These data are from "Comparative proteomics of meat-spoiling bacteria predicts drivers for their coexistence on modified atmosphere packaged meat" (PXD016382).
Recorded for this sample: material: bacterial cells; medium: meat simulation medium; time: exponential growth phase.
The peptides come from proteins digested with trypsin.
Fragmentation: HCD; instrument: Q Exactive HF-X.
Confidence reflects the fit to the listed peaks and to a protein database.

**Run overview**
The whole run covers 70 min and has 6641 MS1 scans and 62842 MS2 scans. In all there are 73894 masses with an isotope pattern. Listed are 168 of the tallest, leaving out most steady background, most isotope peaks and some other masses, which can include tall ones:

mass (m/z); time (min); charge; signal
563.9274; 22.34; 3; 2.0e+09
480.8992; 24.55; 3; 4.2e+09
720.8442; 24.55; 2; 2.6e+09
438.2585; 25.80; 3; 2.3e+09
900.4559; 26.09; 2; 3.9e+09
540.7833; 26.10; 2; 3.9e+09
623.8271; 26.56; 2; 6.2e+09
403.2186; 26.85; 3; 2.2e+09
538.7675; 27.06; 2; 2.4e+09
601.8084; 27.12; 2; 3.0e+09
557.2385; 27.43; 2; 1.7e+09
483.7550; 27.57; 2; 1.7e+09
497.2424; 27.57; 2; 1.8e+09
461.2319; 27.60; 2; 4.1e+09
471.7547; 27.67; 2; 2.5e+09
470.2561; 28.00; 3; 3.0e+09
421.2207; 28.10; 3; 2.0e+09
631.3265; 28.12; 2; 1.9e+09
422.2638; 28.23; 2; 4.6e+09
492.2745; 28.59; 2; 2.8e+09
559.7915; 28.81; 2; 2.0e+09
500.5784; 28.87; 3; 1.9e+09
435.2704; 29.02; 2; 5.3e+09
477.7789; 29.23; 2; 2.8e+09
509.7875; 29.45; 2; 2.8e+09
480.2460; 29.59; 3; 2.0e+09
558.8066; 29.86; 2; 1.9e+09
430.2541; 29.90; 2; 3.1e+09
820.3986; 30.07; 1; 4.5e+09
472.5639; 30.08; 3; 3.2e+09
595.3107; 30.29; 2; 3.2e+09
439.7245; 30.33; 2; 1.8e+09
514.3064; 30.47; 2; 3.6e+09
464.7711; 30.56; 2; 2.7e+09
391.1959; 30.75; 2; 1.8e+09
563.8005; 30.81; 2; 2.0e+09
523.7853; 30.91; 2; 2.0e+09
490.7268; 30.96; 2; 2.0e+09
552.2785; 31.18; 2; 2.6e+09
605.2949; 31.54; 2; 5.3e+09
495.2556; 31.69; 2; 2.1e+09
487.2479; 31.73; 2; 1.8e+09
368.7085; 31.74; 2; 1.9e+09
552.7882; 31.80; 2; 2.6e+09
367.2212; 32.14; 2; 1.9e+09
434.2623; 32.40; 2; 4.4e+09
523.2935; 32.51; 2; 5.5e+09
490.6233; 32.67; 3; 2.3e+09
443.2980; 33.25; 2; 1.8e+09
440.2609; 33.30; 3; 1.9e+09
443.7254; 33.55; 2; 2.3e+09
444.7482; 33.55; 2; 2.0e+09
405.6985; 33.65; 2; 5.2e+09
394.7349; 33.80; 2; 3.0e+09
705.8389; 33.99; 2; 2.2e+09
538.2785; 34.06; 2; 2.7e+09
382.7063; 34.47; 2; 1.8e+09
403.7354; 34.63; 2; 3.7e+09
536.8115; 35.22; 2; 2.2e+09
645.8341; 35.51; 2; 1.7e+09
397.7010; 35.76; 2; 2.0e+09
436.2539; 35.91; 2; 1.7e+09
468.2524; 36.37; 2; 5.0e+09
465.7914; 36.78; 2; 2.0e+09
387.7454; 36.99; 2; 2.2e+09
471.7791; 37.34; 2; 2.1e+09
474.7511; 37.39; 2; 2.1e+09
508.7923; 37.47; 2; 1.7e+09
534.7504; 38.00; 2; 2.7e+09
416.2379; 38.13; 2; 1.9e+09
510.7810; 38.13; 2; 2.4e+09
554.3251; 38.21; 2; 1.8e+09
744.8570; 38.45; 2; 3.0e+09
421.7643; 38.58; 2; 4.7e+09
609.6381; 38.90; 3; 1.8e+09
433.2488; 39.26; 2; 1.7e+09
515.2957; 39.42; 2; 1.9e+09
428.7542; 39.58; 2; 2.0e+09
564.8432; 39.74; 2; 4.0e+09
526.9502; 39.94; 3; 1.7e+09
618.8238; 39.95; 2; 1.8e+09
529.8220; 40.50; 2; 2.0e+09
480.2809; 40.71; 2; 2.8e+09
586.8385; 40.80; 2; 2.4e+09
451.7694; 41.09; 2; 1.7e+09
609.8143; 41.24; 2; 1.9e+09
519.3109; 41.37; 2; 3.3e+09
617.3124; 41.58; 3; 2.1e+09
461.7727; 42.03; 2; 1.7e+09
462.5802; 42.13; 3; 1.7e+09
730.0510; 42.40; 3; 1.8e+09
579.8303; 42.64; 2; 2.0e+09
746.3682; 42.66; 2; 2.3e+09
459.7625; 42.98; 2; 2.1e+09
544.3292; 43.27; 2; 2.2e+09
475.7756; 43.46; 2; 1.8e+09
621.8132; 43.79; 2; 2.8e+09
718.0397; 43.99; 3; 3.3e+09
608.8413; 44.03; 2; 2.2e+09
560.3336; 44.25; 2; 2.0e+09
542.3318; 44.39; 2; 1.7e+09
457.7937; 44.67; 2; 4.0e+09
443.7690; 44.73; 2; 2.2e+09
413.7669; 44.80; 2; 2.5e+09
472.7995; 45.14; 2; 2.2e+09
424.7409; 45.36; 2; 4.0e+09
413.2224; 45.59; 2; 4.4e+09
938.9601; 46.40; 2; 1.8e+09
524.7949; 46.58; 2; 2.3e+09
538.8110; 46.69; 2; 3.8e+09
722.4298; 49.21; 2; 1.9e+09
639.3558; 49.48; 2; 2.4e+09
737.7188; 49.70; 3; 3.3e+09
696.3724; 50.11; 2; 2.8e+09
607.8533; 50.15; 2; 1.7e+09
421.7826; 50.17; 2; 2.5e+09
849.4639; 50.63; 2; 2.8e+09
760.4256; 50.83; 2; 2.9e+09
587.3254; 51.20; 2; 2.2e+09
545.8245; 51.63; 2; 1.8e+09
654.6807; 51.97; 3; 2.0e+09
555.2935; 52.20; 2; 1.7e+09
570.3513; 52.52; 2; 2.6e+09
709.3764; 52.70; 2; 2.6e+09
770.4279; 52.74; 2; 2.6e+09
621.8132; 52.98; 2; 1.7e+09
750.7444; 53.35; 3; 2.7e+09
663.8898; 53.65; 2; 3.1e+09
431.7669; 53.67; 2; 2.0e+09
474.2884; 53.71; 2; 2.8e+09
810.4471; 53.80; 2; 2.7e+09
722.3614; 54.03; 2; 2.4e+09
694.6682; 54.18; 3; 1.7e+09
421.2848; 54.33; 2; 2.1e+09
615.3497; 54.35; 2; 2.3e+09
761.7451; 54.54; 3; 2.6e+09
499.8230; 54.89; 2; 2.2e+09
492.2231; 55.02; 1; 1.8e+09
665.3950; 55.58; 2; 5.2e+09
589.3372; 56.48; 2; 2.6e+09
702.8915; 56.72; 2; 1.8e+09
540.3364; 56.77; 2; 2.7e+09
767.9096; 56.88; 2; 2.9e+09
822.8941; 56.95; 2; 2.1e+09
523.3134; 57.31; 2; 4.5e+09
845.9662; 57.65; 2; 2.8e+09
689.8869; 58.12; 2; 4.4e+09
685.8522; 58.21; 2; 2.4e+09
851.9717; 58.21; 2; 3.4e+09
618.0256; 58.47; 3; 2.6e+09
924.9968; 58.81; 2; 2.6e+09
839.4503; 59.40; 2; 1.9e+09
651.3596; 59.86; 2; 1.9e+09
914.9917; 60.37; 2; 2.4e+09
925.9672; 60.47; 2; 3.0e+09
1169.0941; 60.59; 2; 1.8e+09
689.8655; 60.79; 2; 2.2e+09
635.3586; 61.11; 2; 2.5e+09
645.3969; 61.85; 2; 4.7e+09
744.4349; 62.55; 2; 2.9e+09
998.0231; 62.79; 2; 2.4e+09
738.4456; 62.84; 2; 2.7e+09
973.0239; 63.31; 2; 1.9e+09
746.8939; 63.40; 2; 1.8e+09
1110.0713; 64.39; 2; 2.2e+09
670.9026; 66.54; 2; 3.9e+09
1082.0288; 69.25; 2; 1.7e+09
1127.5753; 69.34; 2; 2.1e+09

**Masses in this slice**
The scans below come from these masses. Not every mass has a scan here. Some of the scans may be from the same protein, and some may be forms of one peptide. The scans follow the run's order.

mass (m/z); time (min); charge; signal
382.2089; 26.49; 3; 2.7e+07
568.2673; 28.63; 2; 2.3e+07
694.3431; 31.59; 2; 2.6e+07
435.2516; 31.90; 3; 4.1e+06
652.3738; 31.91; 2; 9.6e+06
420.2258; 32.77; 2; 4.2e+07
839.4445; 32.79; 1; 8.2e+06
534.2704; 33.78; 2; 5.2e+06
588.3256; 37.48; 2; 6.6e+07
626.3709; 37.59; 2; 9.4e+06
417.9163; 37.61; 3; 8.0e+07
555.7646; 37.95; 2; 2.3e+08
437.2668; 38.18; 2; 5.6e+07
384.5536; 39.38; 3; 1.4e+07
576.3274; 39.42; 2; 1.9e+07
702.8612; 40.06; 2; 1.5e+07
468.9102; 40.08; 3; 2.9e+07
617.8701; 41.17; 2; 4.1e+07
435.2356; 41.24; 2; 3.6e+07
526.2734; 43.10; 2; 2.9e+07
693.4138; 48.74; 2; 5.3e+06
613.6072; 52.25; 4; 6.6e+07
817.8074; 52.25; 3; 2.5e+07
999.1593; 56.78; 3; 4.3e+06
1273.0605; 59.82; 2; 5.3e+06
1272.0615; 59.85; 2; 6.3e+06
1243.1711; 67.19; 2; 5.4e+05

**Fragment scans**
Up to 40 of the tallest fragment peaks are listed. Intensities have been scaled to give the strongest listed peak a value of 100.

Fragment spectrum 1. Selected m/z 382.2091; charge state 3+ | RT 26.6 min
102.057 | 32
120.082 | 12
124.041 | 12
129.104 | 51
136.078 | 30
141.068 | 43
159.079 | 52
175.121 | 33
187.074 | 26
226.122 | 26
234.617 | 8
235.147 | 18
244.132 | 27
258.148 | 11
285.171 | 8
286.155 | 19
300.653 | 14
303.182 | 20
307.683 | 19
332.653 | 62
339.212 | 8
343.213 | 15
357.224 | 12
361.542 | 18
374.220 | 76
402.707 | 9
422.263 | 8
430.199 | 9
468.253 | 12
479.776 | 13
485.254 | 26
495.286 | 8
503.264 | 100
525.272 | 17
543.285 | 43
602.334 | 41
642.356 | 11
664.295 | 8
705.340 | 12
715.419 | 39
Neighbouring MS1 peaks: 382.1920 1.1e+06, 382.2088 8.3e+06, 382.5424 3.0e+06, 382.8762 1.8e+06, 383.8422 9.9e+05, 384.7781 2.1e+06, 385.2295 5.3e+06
Suggested sequence: GEDKLVEAQR
Chance of being right: 99%
From: UvrABC system protein B (uvrB, A0AAW9JXL0)
Assigned peaks: y1+ (175.12) | y2+ (303.18) | y3+ (374.22) | y4+ (503.26) | y5+ (602.33) | y6+ (715.42) | y7++ (422.26) | y8++ (479.78) | b2+ (187.07) | b4+ (430.20) | b5+ (543.29) | b6+ (642.36) | y2-H2O+ (285.17) | y2-NH3+ (286.16) | y4-H2O+ (485.25) | b5-H2O+ (525.27) | a2+ (159.08) | int(DK) (244.13) | immonium E (102.06)

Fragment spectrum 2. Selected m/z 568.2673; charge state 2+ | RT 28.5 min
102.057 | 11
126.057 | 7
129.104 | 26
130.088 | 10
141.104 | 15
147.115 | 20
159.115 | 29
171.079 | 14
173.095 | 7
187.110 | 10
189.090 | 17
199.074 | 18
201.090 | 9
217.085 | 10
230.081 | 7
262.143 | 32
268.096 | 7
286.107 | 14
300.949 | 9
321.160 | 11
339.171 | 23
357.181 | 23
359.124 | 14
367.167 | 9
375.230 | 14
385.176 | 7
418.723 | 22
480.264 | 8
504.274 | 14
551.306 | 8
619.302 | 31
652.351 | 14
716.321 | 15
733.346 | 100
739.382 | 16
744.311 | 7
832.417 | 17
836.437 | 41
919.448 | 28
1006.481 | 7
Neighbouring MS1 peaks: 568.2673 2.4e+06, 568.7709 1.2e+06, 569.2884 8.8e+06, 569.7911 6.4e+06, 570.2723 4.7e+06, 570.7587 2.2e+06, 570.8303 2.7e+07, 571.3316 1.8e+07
Suggested sequence: ESSVNDEIDK
Chance of being right: 99%
From: UvrABC system protein B (uvrB, A0AAW9JXL0)
Assigned peaks: y1+ (147.12) | y2+ (262.14) | y3+ (375.23) | y4+ (504.27) | y5+ (619.30) | y6+ (733.35) | y7+ (832.42) | y8+ (919.45) | y9+ (1006.48) | b2+ (217.09) | y1-H2O+ (129.10) | y1-NH3+ (130.09) | y6-NH3+ (716.32) | b2-H2O+ (199.07) | b3-H2O+ (286.11) | b4-H2O+ (385.18) | a1+ (102.06) | a2+ (189.09) | int(SV-CO) (159.12) | int(SV) (187.11) | int(ND) (230.08) | int(NDE) (359.12)

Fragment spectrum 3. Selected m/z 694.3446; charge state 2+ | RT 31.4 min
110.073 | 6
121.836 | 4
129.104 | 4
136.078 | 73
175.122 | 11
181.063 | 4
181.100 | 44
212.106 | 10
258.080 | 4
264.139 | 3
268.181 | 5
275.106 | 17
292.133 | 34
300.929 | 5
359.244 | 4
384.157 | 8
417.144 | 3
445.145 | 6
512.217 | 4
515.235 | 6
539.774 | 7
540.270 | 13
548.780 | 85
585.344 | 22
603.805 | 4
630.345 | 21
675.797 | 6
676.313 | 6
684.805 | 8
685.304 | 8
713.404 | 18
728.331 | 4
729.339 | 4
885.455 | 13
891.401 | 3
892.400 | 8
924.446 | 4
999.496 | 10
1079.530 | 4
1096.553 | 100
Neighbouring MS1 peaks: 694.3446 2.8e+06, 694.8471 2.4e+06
Suggested sequence: YQPNGDQPEAIR
Chance of being right: 99%
From: UvrABC system protein B (uvrB, A0AAW9JXL0)
Assigned peaks: y1+ (175.12) | y3+ (359.24) | y5+ (585.34) | y6+ (713.40) | y8+ (885.46) | y9+ (999.50) | y10+ (1096.55) | y10++ (548.78) | b2+ (292.13) | y10-NH3+ (1079.53) | y10-H2O++ (539.77) | y10-NH3++ (540.27) | y11-H2O++ (603.81) | b2-NH3+ (275.11) | a2+ (264.14) | int(PN) (212.11) | int(PNGD) (384.16) | int(PNGDQ) (512.22) | immonium Y (136.08)

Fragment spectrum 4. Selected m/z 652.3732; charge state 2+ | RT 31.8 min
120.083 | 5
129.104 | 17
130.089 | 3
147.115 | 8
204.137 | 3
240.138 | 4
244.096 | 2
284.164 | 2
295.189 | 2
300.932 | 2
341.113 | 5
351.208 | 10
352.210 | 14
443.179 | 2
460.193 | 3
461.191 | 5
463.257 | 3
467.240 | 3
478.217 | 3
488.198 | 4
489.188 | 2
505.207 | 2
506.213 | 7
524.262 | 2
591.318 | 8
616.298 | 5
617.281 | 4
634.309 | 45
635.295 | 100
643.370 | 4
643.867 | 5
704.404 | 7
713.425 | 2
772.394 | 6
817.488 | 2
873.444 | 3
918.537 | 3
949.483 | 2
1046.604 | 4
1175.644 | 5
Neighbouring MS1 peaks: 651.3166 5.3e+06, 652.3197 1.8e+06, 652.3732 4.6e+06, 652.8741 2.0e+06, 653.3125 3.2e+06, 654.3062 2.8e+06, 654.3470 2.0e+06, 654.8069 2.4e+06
Suggested sequence: KEQTLLGATGTGK
Chance of being right: 99%
From: UvrABC system protein B (uvrB, A0AAW9JXL0)
Assigned peaks: y1+ (147.12) | y2+ (204.14) | y5+ (463.26) | y7+ (591.32) | y8+ (704.40) | y9+ (817.49) | y10+ (918.54) | y11+ (1046.60) | y12+ (1175.64) | b6+ (713.43) | y1-H2O+ (129.10) | y1-NH3+ (130.09) | b2-H2O+ (240.14) | precursor-H2O++ (643.37) | precursor-H2O++ 13C (643.87)

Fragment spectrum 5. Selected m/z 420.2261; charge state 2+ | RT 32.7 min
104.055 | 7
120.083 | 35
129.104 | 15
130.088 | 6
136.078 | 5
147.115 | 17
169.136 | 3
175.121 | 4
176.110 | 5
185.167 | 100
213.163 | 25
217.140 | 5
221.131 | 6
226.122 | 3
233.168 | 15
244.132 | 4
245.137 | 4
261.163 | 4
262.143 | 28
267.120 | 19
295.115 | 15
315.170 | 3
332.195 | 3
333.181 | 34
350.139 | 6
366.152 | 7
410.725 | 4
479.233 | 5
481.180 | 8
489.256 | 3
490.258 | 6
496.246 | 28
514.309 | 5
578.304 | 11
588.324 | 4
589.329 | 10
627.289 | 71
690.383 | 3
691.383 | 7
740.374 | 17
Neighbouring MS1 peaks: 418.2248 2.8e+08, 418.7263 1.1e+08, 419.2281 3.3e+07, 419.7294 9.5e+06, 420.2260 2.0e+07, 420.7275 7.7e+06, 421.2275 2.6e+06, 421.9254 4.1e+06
Suggested sequence: VIMYADK
Chance of being right: 99%
From: UvrABC system protein B (uvrB, A0AAW9JXL0)
Assigned peaks: y1+ (147.12) | y2+ (262.14) | y3+ (333.18) | y4+ (496.25) | y5+ (627.29) | y6+ (740.37) | b2+ (213.16) | b5+ (578.30) | y1-H2O+ (129.10) | y1-NH3+ (130.09) | y2-H2O+ (244.13) | y3-H2O+ (315.17) | b4-H2O+ (489.26) | a2+ (185.17) | int(IM-CO) (217.14) | int(IM) (245.14) | int(MY-CO) (267.12) | int(MY) (295.12) | int(YAD) (350.14) | int(MYA) (366.15) | int(MYAD) (481.18) | immonium M (104.06) | immonium Y (136.08)

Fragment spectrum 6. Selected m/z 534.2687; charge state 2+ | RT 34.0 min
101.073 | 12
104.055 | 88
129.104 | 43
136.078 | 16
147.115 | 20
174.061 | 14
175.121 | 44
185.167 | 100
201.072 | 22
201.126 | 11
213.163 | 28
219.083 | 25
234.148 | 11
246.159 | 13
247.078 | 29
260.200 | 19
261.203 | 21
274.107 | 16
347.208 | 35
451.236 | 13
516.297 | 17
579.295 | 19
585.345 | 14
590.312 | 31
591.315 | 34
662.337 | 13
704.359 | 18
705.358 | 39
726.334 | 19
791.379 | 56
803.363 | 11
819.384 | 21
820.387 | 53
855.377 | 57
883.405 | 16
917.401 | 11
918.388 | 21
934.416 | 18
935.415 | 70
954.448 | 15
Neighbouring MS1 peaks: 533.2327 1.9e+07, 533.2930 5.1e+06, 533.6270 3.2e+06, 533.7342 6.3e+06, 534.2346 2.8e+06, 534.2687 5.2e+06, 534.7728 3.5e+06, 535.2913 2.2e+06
Suggested sequence: LVEM(ox)QFER
Chance of being right: 99%
From: UvrABC system protein B (uvrB, A0AAW9JXL0)
Assigned peaks: y1+ (175.12) | y3+ (451.24) | y4+ (579.30) | y5+ (726.33) | y6+ (855.38) | y7+ (954.45) | b2+ (213.16) | y5-CH4SO+ (662.34) | y6-CH4SO+ (791.38) | a2+ (185.17) | immonium Q (101.07) | immonium M (104.06)
Further peaks fit a co-eluting peptide: MDDNGWTAR [z=2] - y2+ (246.16) | b2+ (247.08) | y3+ (347.21) | y5+ (590.31) | y6+ (704.36) | y7+ (819.38) | y8+ (934.42)

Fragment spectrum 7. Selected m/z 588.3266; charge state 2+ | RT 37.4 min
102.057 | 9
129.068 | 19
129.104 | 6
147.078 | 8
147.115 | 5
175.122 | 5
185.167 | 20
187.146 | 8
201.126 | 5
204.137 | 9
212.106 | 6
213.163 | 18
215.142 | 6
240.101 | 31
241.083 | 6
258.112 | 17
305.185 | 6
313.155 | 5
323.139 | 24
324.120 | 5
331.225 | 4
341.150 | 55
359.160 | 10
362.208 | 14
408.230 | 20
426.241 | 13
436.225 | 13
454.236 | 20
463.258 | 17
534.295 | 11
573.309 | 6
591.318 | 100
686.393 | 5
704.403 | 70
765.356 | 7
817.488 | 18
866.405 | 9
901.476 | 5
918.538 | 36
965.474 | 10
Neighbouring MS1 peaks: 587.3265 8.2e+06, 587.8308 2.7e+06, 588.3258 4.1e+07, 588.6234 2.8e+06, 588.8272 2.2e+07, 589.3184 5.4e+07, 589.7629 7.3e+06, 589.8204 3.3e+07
Compared with scan 4, this peptide measures about 128.09 Da lighter. Shared peaks include that scan's y1+, y2+, y5+, y7+, y8+, y9+ and y10+.
Suggested sequence: EQTLLGATGTGK
Chance of being right: 99%
From: UvrABC system protein B (uvrB, A0AAW9JXL0)
Assigned peaks: y1+ (147.12) | y2+ (204.14) | y3+ (305.19) | y4+ (362.21) | y5+ (463.26) | y6+ (534.30) | y7+ (591.32) | y8+ (704.40) | y9+ (817.49) | y10+ (918.54) | b2+ (258.11) | b3+ (359.16) | y1-H2O+ (129.10) | y7-H2O+ (573.31) | y8-H2O+ (686.39) | b2-H2O+ (240.10) | b2-NH3+ (241.08) | b3-H2O+ (341.15) | b4-H2O+ (454.24) | a1+ (102.06) | int(GA) (129.07) | int(TL-CO) (187.15) | int(TL) (215.14)

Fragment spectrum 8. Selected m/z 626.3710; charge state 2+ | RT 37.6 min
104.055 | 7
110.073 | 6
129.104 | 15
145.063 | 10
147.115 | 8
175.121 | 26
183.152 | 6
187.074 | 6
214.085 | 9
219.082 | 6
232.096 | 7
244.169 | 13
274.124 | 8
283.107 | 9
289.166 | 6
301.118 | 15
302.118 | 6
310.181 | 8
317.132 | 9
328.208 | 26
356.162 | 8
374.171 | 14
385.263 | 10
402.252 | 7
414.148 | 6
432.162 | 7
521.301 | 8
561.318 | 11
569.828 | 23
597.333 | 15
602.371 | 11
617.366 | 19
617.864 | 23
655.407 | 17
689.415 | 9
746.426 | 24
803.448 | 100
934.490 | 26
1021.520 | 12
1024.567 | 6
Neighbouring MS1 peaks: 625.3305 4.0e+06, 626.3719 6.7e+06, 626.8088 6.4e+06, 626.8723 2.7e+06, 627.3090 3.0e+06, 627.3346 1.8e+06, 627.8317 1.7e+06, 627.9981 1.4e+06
Suggested sequence: LPSALDNRPLR
Chance of being right: 99%
From: UvrABC system protein B (uvrB, A0AAW9JXL0)
Assigned peaks: y1+ (175.12) | y3+ (385.26) | y5+ (655.41) | y5++ (328.21) | y9++ (521.30) | y10++ (569.83) | b6+ (597.33) | y9-NH3+ (1024.57) | y10-NH3++ (561.32) | a2+ (183.15) | precursor-H2O++ (617.37) | precursor-H2O++ 13C (617.86)
Further peaks fit a co-eluting peptide: SGSSMGGSSLLNR [z=2] - b2+ (145.06) | b3+ (232.10) | y2+ (289.17) | y3+ (402.25) | y5+ (602.37) | y7+ (746.43) | y8+ (803.45) | y9+ (934.49) | y10+ (1021.52)

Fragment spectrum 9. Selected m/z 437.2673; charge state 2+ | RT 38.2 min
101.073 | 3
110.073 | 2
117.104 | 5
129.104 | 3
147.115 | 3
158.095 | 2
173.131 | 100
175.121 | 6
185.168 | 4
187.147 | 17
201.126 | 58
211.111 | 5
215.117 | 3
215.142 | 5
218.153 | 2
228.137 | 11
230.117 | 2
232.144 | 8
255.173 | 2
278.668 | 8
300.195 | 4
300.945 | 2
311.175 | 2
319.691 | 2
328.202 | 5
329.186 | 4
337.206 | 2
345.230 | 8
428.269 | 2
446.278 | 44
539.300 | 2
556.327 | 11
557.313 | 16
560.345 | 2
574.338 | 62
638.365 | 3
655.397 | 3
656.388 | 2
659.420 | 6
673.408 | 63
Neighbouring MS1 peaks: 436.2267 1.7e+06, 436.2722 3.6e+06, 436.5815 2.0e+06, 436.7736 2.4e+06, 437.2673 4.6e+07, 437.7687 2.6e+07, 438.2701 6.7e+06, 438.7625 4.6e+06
Suggested sequence: SLVQTIGR
Chance of being right: 99%
From: UvrABC system protein B (uvrB, A0AAW9JXL0)
Assigned peaks: y1+ (175.12) | y2+ (232.14) | y3+ (345.23) | y4+ (446.28) | y5+ (574.34) | y6+ (673.41) | y6++ (337.21) | b2+ (201.13) | b3+ (300.20) | y1-NH3+ (158.10) | y2-NH3+ (215.12) | y3-NH3+ (328.20) | y4-H2O+ (428.27) | y5-H2O+ (556.33) | y5-NH3+ (557.31) | y5-H2O++ (278.67) | y6-H2O+ (655.40) | y6-NH3+ (656.39) | a2+ (173.13) | int(TI-CO) (187.15) | int(TI) (215.14) | int(VQ) (228.14) | int(QT) (230.12) | int(VQT-H2O) (311.18) | int(VQT) (329.19) | immonium Q (101.07)

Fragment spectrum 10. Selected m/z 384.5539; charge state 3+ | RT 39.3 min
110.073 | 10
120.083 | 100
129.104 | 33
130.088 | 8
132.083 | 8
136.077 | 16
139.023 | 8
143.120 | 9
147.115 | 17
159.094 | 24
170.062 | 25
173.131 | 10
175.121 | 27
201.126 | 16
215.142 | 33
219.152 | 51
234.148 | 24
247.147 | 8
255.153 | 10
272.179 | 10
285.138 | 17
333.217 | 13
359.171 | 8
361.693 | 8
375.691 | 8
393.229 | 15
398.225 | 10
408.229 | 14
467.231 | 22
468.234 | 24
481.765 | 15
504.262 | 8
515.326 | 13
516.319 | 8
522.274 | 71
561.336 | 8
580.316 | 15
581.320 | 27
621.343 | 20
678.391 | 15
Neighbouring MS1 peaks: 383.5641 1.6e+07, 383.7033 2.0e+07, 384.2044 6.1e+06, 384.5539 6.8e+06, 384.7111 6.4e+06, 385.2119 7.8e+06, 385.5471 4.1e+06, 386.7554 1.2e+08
Suggested sequence: VKDTFDLVSK
Chance of being right: 90%
From: UvrABC system protein B (uvrB, A0AAW9JXL0)
Assigned peaks: y1+ (147.12) | y2+ (234.15) | y3+ (333.22) | y1-H2O+ (129.10) | y1-NH3+ (130.09) | y4-NH3++ (215.14) | immonium F (120.08)

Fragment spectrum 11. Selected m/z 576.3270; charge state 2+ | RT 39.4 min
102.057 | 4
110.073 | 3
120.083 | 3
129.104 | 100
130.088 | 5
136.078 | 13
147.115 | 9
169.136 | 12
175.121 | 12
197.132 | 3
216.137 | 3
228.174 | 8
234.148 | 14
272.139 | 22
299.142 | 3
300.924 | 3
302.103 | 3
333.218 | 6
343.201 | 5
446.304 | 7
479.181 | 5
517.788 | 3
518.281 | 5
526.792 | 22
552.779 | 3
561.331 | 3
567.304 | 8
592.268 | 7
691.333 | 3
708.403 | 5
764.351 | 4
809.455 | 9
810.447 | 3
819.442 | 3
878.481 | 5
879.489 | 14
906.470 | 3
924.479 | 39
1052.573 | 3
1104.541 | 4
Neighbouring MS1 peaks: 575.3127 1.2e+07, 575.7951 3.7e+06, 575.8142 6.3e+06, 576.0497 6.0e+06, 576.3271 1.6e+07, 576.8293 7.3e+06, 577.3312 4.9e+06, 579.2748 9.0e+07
Same neutral mass as scan 10, in a different charge state and at about the same time. Recurring here: scan 10's y1+, y2+ and y3+.
Suggested sequence: VKDTFDLVSK
Chance of being right: 99%
From: UvrABC system protein B (uvrB, A0AAW9JXL0)
Assigned peaks: y1+ (147.12) | y2+ (234.15) | y3+ (333.22) | y4+ (446.30) | y5+ (561.33) | y6+ (708.40) | y7+ (809.46) | y8+ (924.48) | y9+ (1052.57) | y9++ (526.79) | b2+ (228.17) | b3+ (343.20) | b7+ (819.44) | y1-H2O+ (129.10) | y1-NH3+ (130.09) | y2-H2O+ (216.14) | y8-H2O+ (906.47) | y9-H2O++ (517.79) | y9-NH3++ (518.28) | int(DTFD) (479.18) | immonium F (120.08)

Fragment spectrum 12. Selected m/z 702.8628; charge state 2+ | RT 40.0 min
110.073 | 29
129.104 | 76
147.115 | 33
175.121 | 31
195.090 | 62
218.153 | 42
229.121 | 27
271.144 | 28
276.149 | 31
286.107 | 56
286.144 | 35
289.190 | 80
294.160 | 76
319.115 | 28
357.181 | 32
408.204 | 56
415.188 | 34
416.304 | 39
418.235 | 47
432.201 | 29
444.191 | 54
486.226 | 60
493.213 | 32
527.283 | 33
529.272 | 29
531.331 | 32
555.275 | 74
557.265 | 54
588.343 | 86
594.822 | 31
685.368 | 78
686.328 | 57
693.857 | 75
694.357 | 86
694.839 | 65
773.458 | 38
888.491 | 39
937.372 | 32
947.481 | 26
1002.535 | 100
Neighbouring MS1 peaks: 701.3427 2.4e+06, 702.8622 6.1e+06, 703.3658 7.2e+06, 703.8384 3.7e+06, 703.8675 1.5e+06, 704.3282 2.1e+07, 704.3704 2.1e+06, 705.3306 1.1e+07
Compared with scan 2, this peptide measures about 269.19 Da heavier. Shifted by that mass: scan 2's y1+ to 416.30 (y3+ here), y2+ to 531.33 (y4+ here), y4+ to 773.46 (y6+ here), y5+ to 888.49 (y7+ here), y6+ to 1002.54 (y8+ here).
Suggested sequence: ESSVNDEIDKLR
Chance of being right: 99%
From: UvrABC system protein B (uvrB, A0AAW9JXL0)
Assigned peaks: y1+ (175.12) | y3+ (416.30) | y4+ (531.33) | y6+ (773.46) | y7+ (888.49) | y8+ (1002.54) | y10++ (594.82) | b3-H2O+ (286.11) | precursor-H2O++ (693.86) | precursor-H2O++ 13C (694.36)

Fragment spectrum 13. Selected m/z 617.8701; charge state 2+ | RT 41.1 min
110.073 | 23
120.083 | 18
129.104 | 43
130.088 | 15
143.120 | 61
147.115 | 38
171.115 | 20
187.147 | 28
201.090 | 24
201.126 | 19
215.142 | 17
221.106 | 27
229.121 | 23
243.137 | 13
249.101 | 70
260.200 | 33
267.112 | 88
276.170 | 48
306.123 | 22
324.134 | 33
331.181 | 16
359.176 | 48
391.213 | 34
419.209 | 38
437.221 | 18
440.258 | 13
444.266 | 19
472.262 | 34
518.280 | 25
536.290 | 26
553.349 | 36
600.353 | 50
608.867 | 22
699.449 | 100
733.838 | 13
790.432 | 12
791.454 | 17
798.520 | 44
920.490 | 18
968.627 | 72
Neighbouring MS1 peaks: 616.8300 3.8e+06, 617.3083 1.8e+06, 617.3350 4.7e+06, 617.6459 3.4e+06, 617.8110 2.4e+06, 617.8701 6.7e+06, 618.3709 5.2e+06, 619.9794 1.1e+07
Suggested sequence: EHGIVPQTIIK
Chance of being right: 99%
From: UvrABC system protein B (uvrB, A0AAW9JXL0)
Assigned peaks: y1+ (147.12) | y2+ (260.20) | y6+ (699.45) | y7+ (798.52) | y9+ (968.63) | y10++ (553.35) | b2+ (267.11) | b3+ (324.13) | b4+ (437.22) | b5+ (536.29) | y1-H2O+ (129.10) | y1-NH3+ (130.09) | b2-H2O+ (249.10) | b3-H2O+ (306.12) | b4-H2O+ (419.21) | b5-H2O+ (518.28) | precursor-H2O++ (608.87) | int(GI-CO) (143.12) | int(GI) (171.12) | int(TI-CO) (187.15) | int(TI) (215.14) | int(PQTI) (440.26) | immonium H (110.07)

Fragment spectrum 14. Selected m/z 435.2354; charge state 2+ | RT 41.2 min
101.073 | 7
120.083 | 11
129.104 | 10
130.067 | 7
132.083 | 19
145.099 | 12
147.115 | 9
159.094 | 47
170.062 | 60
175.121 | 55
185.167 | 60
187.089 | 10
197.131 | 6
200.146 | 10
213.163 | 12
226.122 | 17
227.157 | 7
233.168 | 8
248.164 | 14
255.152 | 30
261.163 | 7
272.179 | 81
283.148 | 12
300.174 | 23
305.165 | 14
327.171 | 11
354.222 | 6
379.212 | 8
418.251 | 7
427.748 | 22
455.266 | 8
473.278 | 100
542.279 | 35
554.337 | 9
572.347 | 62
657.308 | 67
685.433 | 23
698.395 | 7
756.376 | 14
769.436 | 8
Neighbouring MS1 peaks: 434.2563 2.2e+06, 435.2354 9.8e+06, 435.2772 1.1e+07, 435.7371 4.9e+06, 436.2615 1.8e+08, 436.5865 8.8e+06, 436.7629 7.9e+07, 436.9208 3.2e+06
Suggested sequence: LVDYGFR
Chance of being right: 99%
From: UvrABC system protein B (uvrB, A0AAW9JXL0)
Assigned peaks: y1+ (175.12) | y3+ (379.21) | y4+ (542.28) | y5+ (657.31) | y6+ (756.38) | b2+ (213.16) | y2-NH3+ (305.17) | a2+ (185.17) | immonium F (120.08)

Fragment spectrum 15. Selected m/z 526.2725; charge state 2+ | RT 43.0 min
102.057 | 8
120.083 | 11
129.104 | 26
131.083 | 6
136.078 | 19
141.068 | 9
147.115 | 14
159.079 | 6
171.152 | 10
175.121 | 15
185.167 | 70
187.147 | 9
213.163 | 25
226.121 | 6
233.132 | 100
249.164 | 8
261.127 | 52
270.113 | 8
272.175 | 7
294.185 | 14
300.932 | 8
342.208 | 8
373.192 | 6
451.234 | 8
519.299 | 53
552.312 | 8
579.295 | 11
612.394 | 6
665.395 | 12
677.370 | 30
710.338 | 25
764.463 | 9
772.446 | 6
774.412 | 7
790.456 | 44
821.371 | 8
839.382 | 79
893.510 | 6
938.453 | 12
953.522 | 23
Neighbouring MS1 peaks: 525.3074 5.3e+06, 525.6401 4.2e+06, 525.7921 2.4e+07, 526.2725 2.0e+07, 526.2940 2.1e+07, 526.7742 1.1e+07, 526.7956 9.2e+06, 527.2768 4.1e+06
Relative to scan 6, the neutral mass is about 15.99 Da lighter. Recurring here: scan 6's b2+, y1+, y3+ and y4+. Shifted by that mass: scan 6's y5+ to 710.34, y6+ to 839.38, y7+ to 938.45.
Suggested sequence: LVEMQFER
Chance of being right: 99%
From: UvrABC system protein B (uvrB, A0AAW9JXL0)
Assigned peaks: y1+ (175.12) | y3+ (451.23) | y4+ (579.30) | y5+ (710.34) | y6+ (839.38) | y7+ (938.45) | b2+ (213.16) | b3+ (342.21) | y6-H2O+ (821.37) | a2+ (185.17) | immonium E (102.06) | immonium F (120.08)

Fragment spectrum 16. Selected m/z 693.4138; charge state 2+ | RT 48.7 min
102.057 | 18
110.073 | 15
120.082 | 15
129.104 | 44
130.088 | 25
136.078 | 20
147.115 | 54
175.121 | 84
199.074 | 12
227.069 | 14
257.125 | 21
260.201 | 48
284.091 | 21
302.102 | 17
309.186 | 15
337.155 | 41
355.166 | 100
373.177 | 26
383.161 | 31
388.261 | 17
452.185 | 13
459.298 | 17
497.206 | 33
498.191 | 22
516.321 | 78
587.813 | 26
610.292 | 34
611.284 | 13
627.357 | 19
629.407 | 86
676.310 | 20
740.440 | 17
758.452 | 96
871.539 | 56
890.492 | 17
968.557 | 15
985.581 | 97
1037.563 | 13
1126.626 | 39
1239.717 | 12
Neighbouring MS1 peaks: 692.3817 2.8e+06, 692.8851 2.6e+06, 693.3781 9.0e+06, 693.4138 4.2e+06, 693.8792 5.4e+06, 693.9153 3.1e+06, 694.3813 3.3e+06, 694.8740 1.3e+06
Suggested sequence: IREIDVLTGEIK
Chance of being right: 90%
From: UvrABC system protein B (uvrB, A0AAW9JXL0)
Assigned peaks: y1+ (147.12) | y2+ (260.20) | b5+ (627.36) | b10+ (1126.63) | b11+ (1239.72) | y1-H2O+ (129.10) | y1-NH3+ (130.09) | immonium E (102.06)

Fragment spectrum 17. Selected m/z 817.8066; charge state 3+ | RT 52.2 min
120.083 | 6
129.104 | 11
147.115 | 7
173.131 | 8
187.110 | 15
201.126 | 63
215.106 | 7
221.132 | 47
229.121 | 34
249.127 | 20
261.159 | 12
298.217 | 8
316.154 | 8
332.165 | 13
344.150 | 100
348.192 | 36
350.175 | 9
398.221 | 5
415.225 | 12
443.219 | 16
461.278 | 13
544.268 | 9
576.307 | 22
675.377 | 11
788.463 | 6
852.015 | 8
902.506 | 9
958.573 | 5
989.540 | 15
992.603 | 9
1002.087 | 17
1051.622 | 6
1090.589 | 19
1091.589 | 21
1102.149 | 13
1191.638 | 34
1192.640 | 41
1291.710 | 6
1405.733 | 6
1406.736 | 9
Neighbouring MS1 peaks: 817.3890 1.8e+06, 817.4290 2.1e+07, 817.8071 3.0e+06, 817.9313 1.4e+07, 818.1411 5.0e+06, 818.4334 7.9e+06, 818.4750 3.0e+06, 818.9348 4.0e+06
Suggested sequence: TFTVSNVIQQVNKPTLVIAHNK
Chance of being right: 90%
From: UvrABC system protein B (uvrB, A0AAW9JXL0)
Assigned peaks: y1+ (147.12) | y2+ (261.16) | y3+ (398.22) | y9+ (992.60) | y15++ (852.02) | y17++ (958.57) | y18++ (1002.09) | y19++ (1051.62) | y20++ (1102.15) | b2+ (249.13) | b3+ (350.18) | y1-H2O+ (129.10) | b3-H2O+ (332.17) | a2+ (221.13) | immonium F (120.08)
Further peaks fit a co-eluting peptide: DIDVTTSNLVDISNK [z=2] - b2+ (229.12) | b3+ (344.15) | y3+ (348.19) | b4+ (443.22) | y4+ (461.28) | b5+ (544.27) | y5+ (576.31) | y6+ (675.38) | y7+ (788.46) | y8+ (902.51) | y9+ (989.54) | y10+ (1090.59) | y11+ (1191.64) | y13+ (1405.73)

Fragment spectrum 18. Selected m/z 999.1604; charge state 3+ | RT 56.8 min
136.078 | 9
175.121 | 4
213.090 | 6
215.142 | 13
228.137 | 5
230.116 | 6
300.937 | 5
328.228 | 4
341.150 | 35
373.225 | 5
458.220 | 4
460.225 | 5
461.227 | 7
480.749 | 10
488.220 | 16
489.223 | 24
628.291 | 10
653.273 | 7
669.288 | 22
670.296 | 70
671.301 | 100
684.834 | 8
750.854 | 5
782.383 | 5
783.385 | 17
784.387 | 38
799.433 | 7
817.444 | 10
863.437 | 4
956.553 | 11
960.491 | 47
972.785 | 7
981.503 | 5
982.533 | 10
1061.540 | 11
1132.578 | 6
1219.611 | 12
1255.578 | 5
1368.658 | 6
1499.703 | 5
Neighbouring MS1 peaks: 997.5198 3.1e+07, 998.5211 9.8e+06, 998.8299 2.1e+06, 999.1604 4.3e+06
Suggested sequence: LEEFEEHVNQIMYISATPGPYELER selected as M+1
Chance of being right: 90%
From: UvrABC system protein B (uvrB, A0AAW9JXL0)
Assigned peaks: y1+ (175.12) | y7+ (863.44) | y8+ (960.49) | y8++ (480.75) | y9+ (1061.54) | y10+ (1132.58) | y11+ (1219.61) | b10+ (1255.58) | b10++ (628.29) | b11+ (1368.66) | b11++ (684.83) | b12+ (1499.70) | a2+ (215.14) | immonium Y (136.08)

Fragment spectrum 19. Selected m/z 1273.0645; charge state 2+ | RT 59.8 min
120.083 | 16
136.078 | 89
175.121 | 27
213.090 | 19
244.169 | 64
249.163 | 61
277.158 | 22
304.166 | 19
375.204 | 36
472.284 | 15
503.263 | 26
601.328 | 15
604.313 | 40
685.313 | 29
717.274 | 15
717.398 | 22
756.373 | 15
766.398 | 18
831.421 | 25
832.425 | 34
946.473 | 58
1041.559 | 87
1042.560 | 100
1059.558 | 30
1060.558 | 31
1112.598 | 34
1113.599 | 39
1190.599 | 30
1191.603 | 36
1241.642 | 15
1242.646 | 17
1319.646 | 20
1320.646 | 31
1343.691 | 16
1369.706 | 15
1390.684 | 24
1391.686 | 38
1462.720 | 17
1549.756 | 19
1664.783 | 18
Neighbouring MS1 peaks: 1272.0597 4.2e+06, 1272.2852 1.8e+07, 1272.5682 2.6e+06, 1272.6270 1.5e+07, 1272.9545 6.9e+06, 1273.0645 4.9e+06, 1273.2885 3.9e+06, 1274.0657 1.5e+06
Suggested sequence: AVDDSNDYDSAAEMINDLTQAER selected as M+2
Chance of being right: 98%
From: UvrABC system protein B (uvrB, A0AAW9JXL0)
Assigned peaks: y1+ (175.12) | y2+ (304.17) | y3+ (375.20) | y4+ (503.26) | y5+ (604.31) | y6+ (717.40) | y7+ (832.43) | y8+ (946.47) | y9+ (1059.56) | y10+ (1190.60) | y11+ (1319.65) | y12+ (1390.68) | b7+ (717.27) | immonium Y (136.08) | y9+ 13C (1060.56) | y10+ 13C (1191.60) | y11+ 13C (1320.65) | y12+ 13C (1391.69)

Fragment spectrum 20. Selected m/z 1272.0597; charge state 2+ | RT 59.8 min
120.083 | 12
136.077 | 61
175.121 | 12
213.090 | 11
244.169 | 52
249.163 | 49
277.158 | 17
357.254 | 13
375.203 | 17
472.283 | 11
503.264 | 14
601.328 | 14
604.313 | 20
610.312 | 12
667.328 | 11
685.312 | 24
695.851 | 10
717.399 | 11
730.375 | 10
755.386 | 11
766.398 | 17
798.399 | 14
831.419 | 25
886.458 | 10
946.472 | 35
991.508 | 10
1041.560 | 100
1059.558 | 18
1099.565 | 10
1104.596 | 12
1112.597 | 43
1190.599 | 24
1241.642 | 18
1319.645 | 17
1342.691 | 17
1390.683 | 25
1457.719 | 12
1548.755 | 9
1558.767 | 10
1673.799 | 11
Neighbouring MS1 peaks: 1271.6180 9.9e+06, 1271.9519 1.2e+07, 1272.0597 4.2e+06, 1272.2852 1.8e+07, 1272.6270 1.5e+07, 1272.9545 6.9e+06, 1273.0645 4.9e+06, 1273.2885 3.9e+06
Suggested sequence: AVDDSNDYDSAAEMINDLTQAER
Chance of being right: 99%
From: UvrABC system protein B (uvrB, A0AAW9JXL0)
Assigned peaks: y1+ (175.12) | y3+ (375.20) | y4+ (503.26) | y5+ (604.31) | y6+ (717.40) | y8+ (946.47) | y9+ (1059.56) | y10+ (1190.60) | y11+ (1319.65) | y12+ (1390.68) | y12++ (695.85) | y14+ (1548.76) | immonium Y (136.08)

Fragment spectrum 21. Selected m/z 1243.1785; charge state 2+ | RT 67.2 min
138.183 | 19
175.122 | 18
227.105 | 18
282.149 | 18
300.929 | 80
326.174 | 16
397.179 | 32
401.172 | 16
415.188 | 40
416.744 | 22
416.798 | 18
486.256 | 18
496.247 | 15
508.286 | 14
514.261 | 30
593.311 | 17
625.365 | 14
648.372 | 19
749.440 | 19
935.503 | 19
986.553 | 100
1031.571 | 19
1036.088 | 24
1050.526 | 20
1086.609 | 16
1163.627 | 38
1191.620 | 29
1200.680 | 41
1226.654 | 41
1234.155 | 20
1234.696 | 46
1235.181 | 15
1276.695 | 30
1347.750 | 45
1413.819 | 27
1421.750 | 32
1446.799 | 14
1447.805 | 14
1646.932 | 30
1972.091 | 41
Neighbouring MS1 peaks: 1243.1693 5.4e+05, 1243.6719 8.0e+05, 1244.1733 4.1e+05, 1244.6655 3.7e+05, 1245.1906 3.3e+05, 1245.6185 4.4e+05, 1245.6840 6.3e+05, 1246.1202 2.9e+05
Suggested sequence: EGIDVPEVSLVAILDADKEGFLR
Chance of being right: 99%
From: UvrABC system protein B (uvrB, A0AAW9JXL0)
Assigned peaks: y1+ (175.12) | y6+ (749.44) | y8+ (935.50) | y9+ (1050.53) | y10+ (1163.63) | y11+ (1276.70) | y12+ (1347.75) | y13+ (1446.80) | y15+ (1646.93) | y18+ (1972.09) | y18++ (986.55) | y19++ (1036.09) | b4+ (415.19) | b5+ (514.26) | b3-H2O+ (282.15) | b4-H2O+ (397.18) | b5-H2O+ (496.25) | b6-H2O+ (593.31) | b12-H2O+ (1191.62) | precursor-H2O++ (1234.16) | int(PE) (227.11) | int(VPE) (326.17) | int(PEVSLV) (625.37) | y13+ 13C (1447.81)

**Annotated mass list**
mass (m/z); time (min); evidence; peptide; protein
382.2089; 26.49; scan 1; GEDKLVEAQR; uvrB
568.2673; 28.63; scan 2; ESSVNDEIDK; uvrB
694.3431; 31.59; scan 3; YQPNGDQPEAIR; uvrB
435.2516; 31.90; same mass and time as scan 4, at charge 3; KEQTLLGATGTGK; uvrB
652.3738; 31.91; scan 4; KEQTLLGATGTGK; uvrB
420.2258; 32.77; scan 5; VIMYADK; uvrB
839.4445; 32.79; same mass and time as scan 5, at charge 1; VIMYADK; uvrB
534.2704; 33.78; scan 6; LVEM(ox)QFER; uvrB
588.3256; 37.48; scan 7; EQTLLGATGTGK; uvrB
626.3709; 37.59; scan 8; LPSALDNRPLR; uvrB
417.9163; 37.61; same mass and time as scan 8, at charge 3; LPSALDNRPLR; uvrB
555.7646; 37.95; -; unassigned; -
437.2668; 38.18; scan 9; SLVQTIGR; uvrB
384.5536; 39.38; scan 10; VKDTFDLVSK; uvrB
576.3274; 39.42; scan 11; VKDTFDLVSK; uvrB
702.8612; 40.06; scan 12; ESSVNDEIDKLR; uvrB
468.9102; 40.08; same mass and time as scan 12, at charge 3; ESSVNDEIDKLR; uvrB
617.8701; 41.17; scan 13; EHGIVPQTIIK; uvrB
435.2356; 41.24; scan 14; LVDYGFR; uvrB
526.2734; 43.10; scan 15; LVEMQFER; uvrB
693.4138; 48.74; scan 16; IREIDVLTGEIK; uvrB
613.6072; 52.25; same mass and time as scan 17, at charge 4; TFTVSNVIQQVNKPTLVIAHNK; uvrB
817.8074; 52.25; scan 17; TFTVSNVIQQVNKPTLVIAHNK; uvrB
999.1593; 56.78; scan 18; LEEFEEHVNQIMYISATPGPYELER selected as M+1; uvrB
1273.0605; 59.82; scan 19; AVDDSNDYDSAAEMINDLTQAER selected as M+2; uvrB
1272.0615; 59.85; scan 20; AVDDSNDYDSAAEMINDLTQAER; uvrB
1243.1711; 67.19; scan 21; EGIDVPEVSLVAILDADKEGFLR; uvrB

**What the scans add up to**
- Scans 1, 2, 3, 4, 5, 6, 7, 8, 9, 10, 11, 12, 13, 14, 15, 16, 17, 18, 19, 20 and 21: 18 peptides of UvrABC system protein B (uvrB, A0AAW9JXL0). These scans cover residues 2-23, 34-68, 113-124, 177-184, 225-236, 277-286, 362-404, 508-530, 534-541, 550-556, 581-591 and 602-624 of its 660 residues.